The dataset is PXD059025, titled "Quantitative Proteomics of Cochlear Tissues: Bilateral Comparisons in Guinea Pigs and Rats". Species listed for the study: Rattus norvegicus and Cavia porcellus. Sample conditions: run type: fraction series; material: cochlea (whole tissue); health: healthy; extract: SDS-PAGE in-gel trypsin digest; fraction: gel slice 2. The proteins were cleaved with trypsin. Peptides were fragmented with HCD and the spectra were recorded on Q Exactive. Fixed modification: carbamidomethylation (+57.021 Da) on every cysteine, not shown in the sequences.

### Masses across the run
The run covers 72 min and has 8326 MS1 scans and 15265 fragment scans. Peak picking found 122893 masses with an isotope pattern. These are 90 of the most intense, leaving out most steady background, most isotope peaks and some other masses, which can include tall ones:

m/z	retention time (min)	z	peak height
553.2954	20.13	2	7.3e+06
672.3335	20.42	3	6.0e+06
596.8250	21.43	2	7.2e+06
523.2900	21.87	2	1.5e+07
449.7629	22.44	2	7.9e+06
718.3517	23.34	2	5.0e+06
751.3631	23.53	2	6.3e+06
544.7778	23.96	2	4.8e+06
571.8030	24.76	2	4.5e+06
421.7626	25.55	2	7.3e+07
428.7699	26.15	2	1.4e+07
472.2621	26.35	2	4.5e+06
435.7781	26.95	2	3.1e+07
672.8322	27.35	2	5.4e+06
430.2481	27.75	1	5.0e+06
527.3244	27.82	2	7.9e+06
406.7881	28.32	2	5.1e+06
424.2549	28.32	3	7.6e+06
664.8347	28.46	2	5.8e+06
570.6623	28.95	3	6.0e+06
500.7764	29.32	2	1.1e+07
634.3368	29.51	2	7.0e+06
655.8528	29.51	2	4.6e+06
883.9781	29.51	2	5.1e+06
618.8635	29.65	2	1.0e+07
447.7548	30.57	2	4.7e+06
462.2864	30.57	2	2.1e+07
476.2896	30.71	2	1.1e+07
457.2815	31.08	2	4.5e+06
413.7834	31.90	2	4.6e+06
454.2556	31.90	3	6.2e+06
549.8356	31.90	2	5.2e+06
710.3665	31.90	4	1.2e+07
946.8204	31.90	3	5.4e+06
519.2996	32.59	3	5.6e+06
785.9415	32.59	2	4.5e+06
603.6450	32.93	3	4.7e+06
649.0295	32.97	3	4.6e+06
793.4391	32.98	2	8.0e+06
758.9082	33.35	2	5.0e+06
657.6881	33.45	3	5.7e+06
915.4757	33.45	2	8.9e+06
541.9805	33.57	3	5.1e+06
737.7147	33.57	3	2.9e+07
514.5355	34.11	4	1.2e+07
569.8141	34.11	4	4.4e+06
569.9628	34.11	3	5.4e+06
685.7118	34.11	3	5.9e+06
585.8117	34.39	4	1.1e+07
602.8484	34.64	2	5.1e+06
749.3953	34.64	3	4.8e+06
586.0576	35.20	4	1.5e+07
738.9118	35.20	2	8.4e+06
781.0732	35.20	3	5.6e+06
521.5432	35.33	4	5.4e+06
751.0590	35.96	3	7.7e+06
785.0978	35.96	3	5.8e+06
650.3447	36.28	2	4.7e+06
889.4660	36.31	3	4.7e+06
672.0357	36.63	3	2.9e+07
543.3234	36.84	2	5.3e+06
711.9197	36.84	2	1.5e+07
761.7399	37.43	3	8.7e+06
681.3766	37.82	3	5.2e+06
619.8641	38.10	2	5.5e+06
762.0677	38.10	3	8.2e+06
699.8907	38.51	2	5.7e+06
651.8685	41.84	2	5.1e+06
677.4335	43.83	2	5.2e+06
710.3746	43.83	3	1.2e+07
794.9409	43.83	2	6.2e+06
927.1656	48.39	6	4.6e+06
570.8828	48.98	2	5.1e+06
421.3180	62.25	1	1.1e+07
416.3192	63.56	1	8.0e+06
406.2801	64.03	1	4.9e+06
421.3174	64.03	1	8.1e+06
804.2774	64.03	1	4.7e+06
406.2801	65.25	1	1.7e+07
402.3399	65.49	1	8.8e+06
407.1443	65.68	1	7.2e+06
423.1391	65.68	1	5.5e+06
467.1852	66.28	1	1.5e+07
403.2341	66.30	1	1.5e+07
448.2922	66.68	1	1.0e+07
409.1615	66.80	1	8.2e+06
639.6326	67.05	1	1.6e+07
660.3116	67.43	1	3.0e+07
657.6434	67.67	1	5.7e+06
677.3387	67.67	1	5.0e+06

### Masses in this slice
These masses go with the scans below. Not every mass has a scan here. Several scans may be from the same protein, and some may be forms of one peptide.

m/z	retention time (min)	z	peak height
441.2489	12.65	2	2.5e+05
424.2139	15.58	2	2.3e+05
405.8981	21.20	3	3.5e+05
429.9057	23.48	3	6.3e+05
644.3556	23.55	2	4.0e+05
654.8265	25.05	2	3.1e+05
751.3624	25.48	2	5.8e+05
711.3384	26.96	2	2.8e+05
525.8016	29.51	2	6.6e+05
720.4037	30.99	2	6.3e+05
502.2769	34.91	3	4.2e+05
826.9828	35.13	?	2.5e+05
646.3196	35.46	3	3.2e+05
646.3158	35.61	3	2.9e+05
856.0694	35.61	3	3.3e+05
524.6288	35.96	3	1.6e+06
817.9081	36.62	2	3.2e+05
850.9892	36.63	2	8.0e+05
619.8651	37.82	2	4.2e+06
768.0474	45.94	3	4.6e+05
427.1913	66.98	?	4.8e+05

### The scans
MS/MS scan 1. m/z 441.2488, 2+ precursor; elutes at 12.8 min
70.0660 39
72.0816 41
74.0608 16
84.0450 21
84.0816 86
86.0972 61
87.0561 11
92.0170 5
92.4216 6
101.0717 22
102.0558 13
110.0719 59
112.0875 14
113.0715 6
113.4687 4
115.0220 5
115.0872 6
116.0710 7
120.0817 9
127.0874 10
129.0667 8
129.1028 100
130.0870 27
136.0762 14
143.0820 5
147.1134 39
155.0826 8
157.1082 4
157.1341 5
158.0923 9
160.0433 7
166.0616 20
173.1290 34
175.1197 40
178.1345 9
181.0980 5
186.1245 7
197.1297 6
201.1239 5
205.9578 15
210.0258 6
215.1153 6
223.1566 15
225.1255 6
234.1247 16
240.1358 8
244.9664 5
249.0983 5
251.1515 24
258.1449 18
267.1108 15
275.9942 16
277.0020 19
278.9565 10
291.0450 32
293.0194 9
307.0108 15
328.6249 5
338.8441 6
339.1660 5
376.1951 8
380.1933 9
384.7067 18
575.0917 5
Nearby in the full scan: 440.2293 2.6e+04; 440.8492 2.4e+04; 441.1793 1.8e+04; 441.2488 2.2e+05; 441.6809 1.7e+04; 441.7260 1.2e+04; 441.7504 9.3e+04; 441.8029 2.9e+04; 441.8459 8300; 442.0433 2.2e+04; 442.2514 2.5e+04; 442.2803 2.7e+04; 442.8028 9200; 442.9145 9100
Sequences that fit: no confident match

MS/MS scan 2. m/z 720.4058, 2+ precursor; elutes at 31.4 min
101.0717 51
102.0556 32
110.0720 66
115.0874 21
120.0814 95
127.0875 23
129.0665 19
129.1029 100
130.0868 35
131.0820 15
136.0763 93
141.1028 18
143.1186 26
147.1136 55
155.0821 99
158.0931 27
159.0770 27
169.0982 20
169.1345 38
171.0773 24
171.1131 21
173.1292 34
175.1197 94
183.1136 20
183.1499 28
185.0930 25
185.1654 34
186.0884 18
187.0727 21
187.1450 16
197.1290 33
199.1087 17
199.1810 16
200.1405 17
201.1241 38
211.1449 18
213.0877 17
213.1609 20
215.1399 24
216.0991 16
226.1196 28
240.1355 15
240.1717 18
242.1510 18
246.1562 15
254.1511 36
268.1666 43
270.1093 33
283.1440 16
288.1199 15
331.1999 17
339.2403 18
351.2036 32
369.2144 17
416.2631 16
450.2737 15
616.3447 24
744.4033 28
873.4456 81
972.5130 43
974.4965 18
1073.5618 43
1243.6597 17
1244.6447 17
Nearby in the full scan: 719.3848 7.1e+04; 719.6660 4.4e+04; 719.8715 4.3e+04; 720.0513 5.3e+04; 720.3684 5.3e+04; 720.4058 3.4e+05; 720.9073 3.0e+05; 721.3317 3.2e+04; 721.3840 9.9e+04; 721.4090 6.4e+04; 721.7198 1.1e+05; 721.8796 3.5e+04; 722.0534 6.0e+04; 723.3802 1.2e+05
Sequences that fit:
1. VPGLTVEQAEAVAR (almost certain)
Fragment ions:
Imm-Q 101.0717
Imm-E 102.0556
y1-17 158.0931
a2 169.1345
y1 175.1197
b2 197.1290
int. AVA 242.1510
y2 246.1562
b3 254.1511
int. PGL 268.1666
int. PGLT 369.2144
y4 416.2631
b5-18 450.2737
y6 616.3447
y7 744.4033
y8 873.4456
y9 972.5130
y10 1073.5618
y12 1243.6597

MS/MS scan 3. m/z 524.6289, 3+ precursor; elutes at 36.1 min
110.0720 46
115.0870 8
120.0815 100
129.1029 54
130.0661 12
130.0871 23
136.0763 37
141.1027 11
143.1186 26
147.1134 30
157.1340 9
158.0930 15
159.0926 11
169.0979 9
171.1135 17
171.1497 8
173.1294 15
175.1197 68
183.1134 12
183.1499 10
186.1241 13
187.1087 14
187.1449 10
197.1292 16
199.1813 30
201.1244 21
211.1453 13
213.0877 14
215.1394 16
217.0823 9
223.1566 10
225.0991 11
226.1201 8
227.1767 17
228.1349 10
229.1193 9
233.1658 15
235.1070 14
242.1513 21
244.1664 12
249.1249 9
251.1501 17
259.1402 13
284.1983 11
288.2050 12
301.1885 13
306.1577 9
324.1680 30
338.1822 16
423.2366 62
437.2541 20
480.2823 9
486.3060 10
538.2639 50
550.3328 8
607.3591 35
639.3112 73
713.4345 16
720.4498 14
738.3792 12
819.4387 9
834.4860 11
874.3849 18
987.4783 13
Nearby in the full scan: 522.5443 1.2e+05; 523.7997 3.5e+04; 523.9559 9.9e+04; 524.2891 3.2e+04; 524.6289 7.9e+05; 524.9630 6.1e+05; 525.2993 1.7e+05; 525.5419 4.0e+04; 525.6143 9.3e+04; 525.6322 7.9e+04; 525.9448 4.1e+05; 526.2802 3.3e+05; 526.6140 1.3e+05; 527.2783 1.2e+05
Sequences that fit:
1. VSHLLGINVTDFTR (almost certain)
Fragment ions:
Imm-H 110.0720
Imm-F 120.0815
int. LG-28 143.1186
y1-17 158.0930
b2-18 169.0979
int. LG 171.1135
int. VT-28 173.1294
y1 175.1197
int. VT-18 183.1134
b2 187.1087
int. LL-28 199.1813
int. VT 201.1244
int. TD 217.0823
int. HL-28 223.1566
int. SH 225.0991
int. LL 227.1767
int. IN 228.1349
int. FT 249.1249
int. HL 251.1501
y2-17 259.1402
int. LLG 284.1983
b3-18 306.1577
b3 324.1680
int. SHL 338.1822
y3 423.2366
b4 437.2541
y4 538.2639
b5 550.3328
b6 607.3591
y5 639.3112
b7 720.4498
y6 738.3792
b8 834.4860

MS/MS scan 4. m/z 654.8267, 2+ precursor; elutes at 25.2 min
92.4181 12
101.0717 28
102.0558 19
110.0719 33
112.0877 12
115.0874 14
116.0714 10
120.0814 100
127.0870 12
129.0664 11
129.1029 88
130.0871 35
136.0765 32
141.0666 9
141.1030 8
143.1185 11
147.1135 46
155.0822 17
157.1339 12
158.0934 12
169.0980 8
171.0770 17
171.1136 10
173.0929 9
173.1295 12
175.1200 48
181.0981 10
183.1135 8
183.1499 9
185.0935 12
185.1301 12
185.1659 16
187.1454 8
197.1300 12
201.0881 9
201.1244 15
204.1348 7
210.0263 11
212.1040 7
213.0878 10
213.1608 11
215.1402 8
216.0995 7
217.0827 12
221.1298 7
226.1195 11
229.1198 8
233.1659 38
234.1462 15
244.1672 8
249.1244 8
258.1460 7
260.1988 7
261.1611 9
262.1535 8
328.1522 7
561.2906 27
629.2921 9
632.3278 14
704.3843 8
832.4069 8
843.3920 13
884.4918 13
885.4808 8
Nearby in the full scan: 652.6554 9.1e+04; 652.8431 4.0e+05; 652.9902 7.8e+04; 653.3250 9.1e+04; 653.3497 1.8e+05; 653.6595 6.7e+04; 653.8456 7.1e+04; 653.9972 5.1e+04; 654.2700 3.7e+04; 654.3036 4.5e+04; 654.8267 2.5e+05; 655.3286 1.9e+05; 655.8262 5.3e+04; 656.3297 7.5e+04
Sequences that fit:
1. LFTDAEAPTESK (almost certain)
Fragment ions:
Imm-E 102.0558
Imm-F 120.0814
y1-18 129.1029
y1-17 130.0871
y1 147.1135
a2 233.1659
y2 234.1462
b2 261.1611
int. PTE 328.1522
y5 561.2906
y6 632.3278
y8 832.4069

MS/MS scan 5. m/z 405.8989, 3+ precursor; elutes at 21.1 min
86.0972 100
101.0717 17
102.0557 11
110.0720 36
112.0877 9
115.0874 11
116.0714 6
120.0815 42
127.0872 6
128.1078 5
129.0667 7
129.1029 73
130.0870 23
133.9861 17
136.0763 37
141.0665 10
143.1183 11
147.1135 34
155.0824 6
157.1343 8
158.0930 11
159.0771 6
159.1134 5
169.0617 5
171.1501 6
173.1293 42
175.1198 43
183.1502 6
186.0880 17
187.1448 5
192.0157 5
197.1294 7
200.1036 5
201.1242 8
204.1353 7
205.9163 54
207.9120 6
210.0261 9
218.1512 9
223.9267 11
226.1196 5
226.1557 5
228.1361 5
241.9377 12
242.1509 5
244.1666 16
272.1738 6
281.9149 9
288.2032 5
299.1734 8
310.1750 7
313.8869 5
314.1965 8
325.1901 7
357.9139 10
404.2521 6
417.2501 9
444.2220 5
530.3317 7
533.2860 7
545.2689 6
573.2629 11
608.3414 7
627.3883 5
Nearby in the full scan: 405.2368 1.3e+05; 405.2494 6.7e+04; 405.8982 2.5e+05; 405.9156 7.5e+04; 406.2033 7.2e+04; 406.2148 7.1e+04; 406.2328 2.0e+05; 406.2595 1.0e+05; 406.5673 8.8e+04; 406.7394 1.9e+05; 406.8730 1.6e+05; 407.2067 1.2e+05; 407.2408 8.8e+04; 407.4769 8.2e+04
Sequences that fit:
1. ASREEILAQAK (highly likely)
Fragment ions:
Imm-L/I 86.0972
Imm-Q 101.0717
Imm-E 102.0557
Imm-R-17 112.0877
y1-18 129.1029
y1-17 130.0870
b2-18 141.0665
y1 147.1135
b3^2 158.0930
b2 159.0771
y2-17 201.1242
y2 218.1512
y4 417.2501
b4 444.2220
y5 530.3317
a5 545.2689
b5 573.2629
prec^2 608.3414

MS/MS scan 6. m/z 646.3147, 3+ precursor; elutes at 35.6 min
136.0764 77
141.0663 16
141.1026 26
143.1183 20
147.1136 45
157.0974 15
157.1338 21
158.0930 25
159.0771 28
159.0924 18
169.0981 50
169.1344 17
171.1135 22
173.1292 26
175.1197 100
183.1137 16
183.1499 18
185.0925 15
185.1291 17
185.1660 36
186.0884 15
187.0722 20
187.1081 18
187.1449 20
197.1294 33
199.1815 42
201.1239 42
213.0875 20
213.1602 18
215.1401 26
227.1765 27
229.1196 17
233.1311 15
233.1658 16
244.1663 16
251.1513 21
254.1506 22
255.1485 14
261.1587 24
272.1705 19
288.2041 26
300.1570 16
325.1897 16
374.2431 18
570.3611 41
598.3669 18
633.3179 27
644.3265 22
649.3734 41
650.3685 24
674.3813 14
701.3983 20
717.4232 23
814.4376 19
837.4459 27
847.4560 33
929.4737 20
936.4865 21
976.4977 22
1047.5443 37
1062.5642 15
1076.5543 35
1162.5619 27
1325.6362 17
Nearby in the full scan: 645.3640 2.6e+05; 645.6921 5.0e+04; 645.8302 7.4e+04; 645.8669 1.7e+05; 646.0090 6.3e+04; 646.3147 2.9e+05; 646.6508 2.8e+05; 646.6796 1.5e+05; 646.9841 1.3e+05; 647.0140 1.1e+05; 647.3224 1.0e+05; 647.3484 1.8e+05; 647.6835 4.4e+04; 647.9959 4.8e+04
Sequences that fit:
1. GTVGEPAYDAEFQHFLR (almost certain)
Fragment ions:
Imm-Y 136.0764
b2-18 141.0663
y1-17 158.0930
b2 159.0771
y1 175.1197
y2 288.2041
y6 847.4560
y7 976.4977
y8 1047.5443
y9 1162.5619
y10 1325.6362

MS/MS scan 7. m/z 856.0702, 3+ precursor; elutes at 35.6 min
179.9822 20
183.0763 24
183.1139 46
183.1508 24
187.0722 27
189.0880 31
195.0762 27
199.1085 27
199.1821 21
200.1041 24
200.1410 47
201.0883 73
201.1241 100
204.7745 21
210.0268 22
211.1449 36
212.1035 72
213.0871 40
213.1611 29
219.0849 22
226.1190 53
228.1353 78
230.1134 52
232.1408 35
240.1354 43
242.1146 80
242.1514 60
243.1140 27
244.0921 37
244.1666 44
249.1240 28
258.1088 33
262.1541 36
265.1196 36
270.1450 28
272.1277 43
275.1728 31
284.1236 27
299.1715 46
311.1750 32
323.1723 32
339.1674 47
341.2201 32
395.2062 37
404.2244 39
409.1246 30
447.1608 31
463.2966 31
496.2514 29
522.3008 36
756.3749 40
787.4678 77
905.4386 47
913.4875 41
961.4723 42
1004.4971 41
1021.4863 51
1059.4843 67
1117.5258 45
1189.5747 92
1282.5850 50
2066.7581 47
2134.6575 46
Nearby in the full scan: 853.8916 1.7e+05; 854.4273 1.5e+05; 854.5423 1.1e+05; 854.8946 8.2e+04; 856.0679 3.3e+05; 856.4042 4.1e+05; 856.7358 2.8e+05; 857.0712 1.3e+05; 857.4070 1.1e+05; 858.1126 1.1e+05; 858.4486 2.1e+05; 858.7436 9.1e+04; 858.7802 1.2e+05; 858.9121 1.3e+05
Sequences that fit:
1. ADGESRLSEGGNQHHSWLRGCGR (about even)
Fragment ions:
b2 187.0722
y2 232.1408
b3 244.0921
y8^2 496.2514
b11 1059.4843

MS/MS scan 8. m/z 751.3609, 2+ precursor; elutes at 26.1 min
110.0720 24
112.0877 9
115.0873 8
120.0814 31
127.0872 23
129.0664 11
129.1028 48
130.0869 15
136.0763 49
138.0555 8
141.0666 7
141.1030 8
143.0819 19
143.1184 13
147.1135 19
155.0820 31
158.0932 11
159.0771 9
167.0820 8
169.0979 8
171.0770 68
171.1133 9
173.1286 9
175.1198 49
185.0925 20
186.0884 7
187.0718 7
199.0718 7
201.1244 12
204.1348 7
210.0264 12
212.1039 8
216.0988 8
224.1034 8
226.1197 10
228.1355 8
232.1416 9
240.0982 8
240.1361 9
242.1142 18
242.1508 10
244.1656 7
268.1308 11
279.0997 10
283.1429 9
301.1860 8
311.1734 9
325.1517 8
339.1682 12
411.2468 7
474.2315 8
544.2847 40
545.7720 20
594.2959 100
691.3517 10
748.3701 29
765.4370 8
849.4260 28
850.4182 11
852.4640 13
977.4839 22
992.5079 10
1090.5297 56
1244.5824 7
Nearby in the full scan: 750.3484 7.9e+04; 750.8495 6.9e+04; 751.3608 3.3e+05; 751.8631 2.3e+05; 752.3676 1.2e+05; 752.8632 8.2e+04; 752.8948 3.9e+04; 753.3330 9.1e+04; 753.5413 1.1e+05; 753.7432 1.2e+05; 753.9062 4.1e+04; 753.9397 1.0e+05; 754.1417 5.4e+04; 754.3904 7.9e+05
Sequences that fit: no reliable match

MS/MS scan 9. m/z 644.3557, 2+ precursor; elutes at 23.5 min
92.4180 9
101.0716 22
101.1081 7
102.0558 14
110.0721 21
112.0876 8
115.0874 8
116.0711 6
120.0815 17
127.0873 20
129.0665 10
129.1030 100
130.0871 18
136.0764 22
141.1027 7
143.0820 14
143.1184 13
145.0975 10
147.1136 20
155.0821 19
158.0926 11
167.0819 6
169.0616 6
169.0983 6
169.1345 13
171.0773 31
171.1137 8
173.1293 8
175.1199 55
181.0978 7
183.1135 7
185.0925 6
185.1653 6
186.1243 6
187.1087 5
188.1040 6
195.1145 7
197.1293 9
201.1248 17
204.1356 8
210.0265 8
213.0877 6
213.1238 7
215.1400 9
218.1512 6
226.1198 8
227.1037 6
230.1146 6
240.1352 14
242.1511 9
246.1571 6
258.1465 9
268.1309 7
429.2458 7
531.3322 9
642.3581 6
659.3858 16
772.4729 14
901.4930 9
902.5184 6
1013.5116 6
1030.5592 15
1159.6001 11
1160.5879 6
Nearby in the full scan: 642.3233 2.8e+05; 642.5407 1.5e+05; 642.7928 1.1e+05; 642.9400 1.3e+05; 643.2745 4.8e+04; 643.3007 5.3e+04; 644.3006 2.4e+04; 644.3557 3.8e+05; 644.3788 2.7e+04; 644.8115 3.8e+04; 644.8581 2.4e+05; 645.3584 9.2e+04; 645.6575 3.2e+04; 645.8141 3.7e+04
Sequences that fit:
1. KEEELQTALAR (almost certain)
Fragment ions:
Imm-Q 101.0716
a1 101.1081
Imm-E 102.0558
Imm-R-17 112.0876
y1-17 158.0926
y1 175.1199
b2-18 240.1352
y2 246.1571
b2 258.1465
y5 531.3322
y6-17 642.3581
y6 659.3858
y7 772.4729
y9 1030.5592
y10 1159.6001

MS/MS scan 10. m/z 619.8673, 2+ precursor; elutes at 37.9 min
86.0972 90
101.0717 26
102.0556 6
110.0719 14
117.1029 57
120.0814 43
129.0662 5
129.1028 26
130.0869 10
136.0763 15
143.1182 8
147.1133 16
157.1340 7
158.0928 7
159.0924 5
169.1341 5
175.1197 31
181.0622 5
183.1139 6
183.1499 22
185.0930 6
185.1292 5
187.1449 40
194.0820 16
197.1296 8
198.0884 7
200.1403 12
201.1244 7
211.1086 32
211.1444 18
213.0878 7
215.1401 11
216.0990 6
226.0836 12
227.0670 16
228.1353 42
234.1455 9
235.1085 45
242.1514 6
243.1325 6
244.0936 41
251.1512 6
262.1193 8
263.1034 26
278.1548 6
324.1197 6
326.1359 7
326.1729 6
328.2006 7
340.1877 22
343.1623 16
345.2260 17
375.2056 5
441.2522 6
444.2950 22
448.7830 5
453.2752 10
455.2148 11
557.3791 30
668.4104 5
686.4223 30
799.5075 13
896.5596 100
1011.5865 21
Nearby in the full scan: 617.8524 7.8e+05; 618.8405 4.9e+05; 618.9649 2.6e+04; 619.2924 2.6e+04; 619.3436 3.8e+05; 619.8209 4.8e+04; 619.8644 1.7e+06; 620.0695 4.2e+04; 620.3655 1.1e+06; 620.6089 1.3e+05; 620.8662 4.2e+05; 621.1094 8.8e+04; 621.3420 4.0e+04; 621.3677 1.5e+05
Sequences that fit: no reliable match

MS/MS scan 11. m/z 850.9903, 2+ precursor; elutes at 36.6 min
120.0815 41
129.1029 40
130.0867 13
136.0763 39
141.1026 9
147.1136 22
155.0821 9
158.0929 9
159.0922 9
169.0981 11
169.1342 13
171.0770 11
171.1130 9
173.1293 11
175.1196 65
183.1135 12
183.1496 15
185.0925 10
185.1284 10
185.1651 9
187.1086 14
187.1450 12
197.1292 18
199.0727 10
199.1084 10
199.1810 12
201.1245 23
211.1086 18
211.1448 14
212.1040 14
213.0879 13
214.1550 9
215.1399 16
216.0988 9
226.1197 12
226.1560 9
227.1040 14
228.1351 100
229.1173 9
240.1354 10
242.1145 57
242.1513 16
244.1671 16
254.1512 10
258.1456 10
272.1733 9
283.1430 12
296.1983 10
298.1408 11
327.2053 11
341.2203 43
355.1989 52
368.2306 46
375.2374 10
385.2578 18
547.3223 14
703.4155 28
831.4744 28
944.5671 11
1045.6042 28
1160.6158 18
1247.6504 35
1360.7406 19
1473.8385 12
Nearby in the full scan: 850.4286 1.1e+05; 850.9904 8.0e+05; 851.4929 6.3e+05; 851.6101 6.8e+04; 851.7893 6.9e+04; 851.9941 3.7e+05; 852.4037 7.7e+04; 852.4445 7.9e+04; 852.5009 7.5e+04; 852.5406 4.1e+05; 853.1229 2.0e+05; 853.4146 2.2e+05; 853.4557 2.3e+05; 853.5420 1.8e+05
Sequences that fit:
1. VQLLSDTIQGVTATVR (almost certain)
Fragment ions:
y1-17 158.0929
y1 175.1196
b2-17 211.1086
b2 228.1351
int. GVT-18 240.1354
int. GVT 258.1456
b3 341.2203
y3 375.2374
y5 547.3223
y7 703.4155
y8 831.4744
y9 944.5671
y10 1045.6042
y11 1160.6158
y12 1247.6504
y13 1360.7406
y14 1473.8385

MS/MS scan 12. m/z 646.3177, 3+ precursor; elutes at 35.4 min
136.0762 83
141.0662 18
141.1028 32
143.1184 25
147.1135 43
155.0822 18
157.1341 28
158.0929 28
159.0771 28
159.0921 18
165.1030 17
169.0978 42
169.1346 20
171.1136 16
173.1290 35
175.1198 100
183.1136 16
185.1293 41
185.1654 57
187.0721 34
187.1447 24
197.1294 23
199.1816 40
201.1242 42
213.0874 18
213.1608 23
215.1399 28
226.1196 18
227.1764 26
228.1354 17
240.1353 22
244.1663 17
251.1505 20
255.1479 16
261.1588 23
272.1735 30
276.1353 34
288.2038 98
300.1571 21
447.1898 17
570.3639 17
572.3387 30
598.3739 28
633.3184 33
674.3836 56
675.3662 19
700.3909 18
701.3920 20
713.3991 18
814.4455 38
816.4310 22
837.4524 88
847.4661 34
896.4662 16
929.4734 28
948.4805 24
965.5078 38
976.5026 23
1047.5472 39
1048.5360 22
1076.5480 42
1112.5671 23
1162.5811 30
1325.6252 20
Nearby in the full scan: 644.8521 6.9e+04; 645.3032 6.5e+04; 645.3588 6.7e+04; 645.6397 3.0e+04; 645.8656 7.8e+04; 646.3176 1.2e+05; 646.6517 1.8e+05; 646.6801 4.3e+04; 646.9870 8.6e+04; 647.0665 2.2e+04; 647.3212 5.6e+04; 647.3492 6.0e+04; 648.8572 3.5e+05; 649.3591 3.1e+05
The same precursor as scan 6 and at about the same time. Shared peaks include that scan's b2, y1, y2, y6, y7, y8, y9 and y10.
Sequences that fit:
1. GTVGEPAYDAEFQHFLR (almost certain)
Fragment ions:
Imm-Y 136.0762
b2-18 141.0662
y1-17 158.0929
b2 159.0771
y1 175.1198
b3-18 240.1353
y2 288.2038
int. PAYD 447.1898
y4 572.3387
y5 700.3909
y6 847.4661
y7 976.5026
y8 1047.5472
y9 1162.5811
y10 1325.6252
Likely also present: VLFDTDLVNPR, charge 2, m/z 644.86; its peaks: b2 213.1608, y2 272.1735, y5 598.3739, y6 713.3991, y7 814.4455, y8 929.4734, y9 1076.5480

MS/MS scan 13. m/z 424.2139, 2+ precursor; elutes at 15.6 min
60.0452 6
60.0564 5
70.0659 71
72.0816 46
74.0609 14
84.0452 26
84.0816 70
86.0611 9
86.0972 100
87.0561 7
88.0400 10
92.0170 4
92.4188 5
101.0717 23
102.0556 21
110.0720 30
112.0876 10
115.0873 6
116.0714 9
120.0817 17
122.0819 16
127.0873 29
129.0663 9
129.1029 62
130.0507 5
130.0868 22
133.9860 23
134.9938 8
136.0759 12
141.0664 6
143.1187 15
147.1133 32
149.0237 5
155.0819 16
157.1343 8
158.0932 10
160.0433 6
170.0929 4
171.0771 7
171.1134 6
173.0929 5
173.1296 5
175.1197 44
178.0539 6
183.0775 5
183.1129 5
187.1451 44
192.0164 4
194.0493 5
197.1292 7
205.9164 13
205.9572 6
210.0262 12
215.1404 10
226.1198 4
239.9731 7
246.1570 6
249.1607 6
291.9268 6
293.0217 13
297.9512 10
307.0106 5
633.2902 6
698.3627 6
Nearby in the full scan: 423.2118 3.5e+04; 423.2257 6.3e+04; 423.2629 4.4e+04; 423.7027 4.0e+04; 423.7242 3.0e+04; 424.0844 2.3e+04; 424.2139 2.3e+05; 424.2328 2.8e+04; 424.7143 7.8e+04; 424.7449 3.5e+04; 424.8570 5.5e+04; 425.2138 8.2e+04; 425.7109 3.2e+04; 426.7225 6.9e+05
Sequences that fit:
1. TLEEEAR (more likely than not)
Fragment ions:
a1 74.0609
Imm-E-18 84.0452
Imm-L/I 86.0972
Imm-E 102.0556
Imm-R-17 112.0876
y1-17 158.0932
y1 175.1197
a2 187.1451
b2-18 197.1292
b2 215.1404
y2 246.1570
y5 633.2902

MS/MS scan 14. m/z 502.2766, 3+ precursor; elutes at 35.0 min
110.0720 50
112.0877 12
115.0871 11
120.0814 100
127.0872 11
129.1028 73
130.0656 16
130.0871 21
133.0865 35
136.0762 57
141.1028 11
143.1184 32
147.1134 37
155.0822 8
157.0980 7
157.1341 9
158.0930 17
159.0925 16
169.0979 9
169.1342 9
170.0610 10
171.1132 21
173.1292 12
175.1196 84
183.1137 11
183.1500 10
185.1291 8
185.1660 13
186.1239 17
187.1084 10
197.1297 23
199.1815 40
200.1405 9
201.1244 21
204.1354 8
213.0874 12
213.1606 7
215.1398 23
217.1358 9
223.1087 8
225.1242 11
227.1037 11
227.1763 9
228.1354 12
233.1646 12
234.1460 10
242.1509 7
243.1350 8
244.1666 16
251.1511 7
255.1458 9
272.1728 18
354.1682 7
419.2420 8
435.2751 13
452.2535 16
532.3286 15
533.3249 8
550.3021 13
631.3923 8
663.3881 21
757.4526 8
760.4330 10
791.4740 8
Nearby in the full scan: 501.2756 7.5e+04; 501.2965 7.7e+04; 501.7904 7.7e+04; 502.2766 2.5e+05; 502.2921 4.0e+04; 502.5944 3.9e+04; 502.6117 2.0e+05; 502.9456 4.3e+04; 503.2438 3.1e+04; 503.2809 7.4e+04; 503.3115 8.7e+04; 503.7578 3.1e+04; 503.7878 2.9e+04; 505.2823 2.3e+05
Sequences that fit:
1. IGLGDEEKLDLFR (almost certain)
Fragment ions:
Imm-R-17 112.0877
Imm-F 120.0814
a2 143.1184
y1-17 158.0930
b2 171.1132
y1 175.1196
int. GLG 228.1354
y3 435.2751
y7-17^2 452.2535
y4 550.3021
y5 663.3881
y6 791.4740

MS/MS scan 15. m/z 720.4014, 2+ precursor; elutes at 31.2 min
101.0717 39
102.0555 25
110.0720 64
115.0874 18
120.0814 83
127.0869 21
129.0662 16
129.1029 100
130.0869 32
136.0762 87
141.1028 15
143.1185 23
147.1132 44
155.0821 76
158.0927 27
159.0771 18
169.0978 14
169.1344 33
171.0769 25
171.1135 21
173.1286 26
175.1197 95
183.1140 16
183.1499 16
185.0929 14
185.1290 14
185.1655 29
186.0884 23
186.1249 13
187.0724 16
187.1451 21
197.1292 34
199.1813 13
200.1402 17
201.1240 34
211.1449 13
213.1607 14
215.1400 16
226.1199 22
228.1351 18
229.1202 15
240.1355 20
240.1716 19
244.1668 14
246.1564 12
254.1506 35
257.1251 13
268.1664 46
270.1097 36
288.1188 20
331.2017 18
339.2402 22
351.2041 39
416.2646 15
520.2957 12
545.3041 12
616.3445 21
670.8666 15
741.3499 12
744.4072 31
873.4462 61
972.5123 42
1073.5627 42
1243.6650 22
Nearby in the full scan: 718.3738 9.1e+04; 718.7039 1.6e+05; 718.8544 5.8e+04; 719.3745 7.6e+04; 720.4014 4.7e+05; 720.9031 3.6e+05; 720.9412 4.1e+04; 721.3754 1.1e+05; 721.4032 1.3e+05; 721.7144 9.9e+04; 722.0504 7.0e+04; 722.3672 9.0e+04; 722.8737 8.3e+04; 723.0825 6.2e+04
The same precursor as scan 2 and at about the same time. The peaks in common include scan 2's y2, y4, y6, y7, y8, y9, y10 and y12.
Sequences that fit:
1. VPGLTVEQAEAVAR (almost certain)
Fragment ions:
Imm-Q 101.0717
Imm-E 102.0555
y1-17 158.0927
a2 169.1344
y1 175.1197
b2 197.1292
y2 246.1564
b3 254.1506
int. PGL 268.1664
y4 416.2646
y5 545.3041
y6 616.3445
y13^2 670.8666
y7 744.4072
y8 873.4462
y9 972.5123
y10 1073.5627
y12 1243.6650

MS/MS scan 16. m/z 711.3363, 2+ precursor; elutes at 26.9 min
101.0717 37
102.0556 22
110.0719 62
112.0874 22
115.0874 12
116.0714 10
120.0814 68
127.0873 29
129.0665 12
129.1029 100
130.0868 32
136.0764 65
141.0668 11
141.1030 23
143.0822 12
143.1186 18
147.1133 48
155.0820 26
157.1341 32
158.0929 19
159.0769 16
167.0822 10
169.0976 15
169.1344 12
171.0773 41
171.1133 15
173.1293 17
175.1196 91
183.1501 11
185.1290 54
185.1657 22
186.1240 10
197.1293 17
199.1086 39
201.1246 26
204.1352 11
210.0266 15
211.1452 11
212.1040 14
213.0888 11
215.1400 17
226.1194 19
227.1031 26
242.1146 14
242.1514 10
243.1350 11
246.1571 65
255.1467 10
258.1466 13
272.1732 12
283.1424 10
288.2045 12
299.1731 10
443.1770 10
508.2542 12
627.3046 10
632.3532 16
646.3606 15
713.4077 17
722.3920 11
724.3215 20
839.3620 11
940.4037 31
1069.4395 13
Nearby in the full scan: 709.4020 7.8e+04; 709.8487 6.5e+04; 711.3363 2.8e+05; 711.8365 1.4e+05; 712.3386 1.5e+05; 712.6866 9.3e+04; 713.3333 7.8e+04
Sequences that fit:
1. LAAPETDTDFDAR (almost certain)
Fragment ions:
Imm-E 102.0556
Imm-R-17 112.0874
Imm-F 120.0814
a2 157.1341
y1-17 158.0929
y1 175.1196
b2 185.1290
y2 246.1571
int. PETD 443.1770
y4 508.2542
y6 724.3215
y7 839.3620
y8 940.4037
y9 1069.4395

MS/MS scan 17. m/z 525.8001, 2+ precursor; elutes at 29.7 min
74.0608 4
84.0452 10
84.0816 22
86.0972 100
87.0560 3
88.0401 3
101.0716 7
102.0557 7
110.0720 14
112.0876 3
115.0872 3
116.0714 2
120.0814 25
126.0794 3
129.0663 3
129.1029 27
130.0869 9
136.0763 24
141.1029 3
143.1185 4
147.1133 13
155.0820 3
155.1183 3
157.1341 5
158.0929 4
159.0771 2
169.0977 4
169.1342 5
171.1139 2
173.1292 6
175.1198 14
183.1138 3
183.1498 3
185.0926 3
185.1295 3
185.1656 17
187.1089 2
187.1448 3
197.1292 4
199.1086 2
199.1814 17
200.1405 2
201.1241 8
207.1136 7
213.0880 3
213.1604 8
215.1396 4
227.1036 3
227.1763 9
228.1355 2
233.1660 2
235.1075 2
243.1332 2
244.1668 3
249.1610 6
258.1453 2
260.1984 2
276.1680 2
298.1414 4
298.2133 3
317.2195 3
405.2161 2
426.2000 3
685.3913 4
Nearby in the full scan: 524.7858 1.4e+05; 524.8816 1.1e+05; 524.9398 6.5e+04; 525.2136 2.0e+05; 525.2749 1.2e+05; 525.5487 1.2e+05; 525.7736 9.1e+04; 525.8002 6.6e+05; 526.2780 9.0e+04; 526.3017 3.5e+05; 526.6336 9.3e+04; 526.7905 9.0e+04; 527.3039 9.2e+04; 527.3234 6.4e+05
Sequences that fit:
1. VLASFSEGLK (highly likely)
Fragment ions:
Imm-E-18 84.0452
Imm-K-17 84.0816
Imm-L/I 86.0972
Imm-E 102.0557
Imm-F 120.0814
y1-18 129.1029
y1-17 130.0869
y1 147.1133
a2 185.1656
b2 213.1604
y5-18^2 258.1453
y2 260.1984
y3 317.2195

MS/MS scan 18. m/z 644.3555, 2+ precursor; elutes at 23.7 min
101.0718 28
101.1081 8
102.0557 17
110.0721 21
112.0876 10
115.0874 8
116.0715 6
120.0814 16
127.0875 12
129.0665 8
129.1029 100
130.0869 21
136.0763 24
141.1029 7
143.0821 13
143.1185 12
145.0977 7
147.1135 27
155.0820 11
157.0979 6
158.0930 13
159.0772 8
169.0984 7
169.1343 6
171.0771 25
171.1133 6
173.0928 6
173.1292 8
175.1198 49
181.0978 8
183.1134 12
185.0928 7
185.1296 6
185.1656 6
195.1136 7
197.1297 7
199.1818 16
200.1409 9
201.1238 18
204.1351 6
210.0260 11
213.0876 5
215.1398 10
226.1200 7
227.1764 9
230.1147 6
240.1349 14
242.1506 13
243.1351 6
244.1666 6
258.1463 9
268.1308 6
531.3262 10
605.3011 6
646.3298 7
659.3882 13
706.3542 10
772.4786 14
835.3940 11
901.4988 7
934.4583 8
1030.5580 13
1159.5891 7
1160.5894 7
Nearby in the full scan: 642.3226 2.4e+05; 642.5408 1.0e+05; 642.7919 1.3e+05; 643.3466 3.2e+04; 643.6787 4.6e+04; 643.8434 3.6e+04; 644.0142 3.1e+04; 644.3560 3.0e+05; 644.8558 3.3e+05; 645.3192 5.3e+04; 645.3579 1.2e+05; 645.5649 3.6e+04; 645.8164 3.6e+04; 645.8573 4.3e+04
Same precursor as scan 9 and at about the same time. Shared peaks include that scan's b2, y1, y5, y6, y7, y9 and y10.
Sequences that fit:
1. KEEELQTALAR (almost certain)
Fragment ions:
Imm-Q 101.0718
a1 101.1081
Imm-E 102.0557
Imm-R-17 112.0876
y1-17 158.0930
y1 175.1198
b2-18 240.1349
b2 258.1463
y5 531.3262
y6 659.3882
y7 772.4786
y9 1030.5580
y10 1159.5891
y10+i 1160.5894

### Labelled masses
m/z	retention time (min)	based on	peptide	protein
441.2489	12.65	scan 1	no label	-
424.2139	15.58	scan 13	TLEEEAR (uncertain)	MYH9, if the peptide is right
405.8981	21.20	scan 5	ASREEILAQAK	MYH9
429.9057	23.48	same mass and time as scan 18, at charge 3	KEEELQTALAR	MYH9
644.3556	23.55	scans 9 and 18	KEEELQTALAR	MYH9
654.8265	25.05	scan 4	LFTDAEAPTESK	SLC4A11
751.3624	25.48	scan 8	no label	-
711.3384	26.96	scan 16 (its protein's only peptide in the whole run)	LAAPETDTDFDAR	EMILIN2 (rests on one peptide)
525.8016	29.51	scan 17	VLASFSEGLK	HBB (or a close relative)
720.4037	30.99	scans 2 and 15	VPGLTVEQAEAVAR	DYNC1H1
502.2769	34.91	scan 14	IGLGDEEKLDLFR	MYO6
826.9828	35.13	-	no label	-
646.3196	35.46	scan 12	GTVGEPAYDAEFQHFLR	DYNC1H1
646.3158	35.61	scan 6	GTVGEPAYDAEFQHFLR	DYNC1H1
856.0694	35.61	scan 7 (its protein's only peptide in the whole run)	ADGESRLSEGGNQHHSWLRGCGR (uncertain)	formyltetrahydrofolate dehydrogenase (A6IFG7), if the peptide is right (rests on one peptide)
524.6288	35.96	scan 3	VSHLLGINVTDFTR	MYH9
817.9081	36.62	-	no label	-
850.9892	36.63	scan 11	VQLLSDTIQGVTATVR	SLC4A11
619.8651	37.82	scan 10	no label	-
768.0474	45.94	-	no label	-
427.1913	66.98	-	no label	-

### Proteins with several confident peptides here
- Scans 2, 6, 12 and 15: 2 peptides of Cytoplasmic dynein 1 heavy chain 1 (DYNC1H1, H0V2C0, Cavia porcellus). These scans cover residues 3885-3901 and 3915-3928 of its 4637 residues.
- Scans 3, 5, 9 and 18: 3 peptides of Myosin-9 (MYH9, H0UTQ3, Cavia porcellus). These scans cover residues 374-387, 1081-1091 and 1659-1669 of its 1960 residues. Scan 13 may belong here too.
- Scans 4 and 11: 2 peptides of Solute carrier family 4 member 11 (SLC4A11, H0UVV3, Cavia porcellus). These scans cover residues 173-200 of its 881 residues.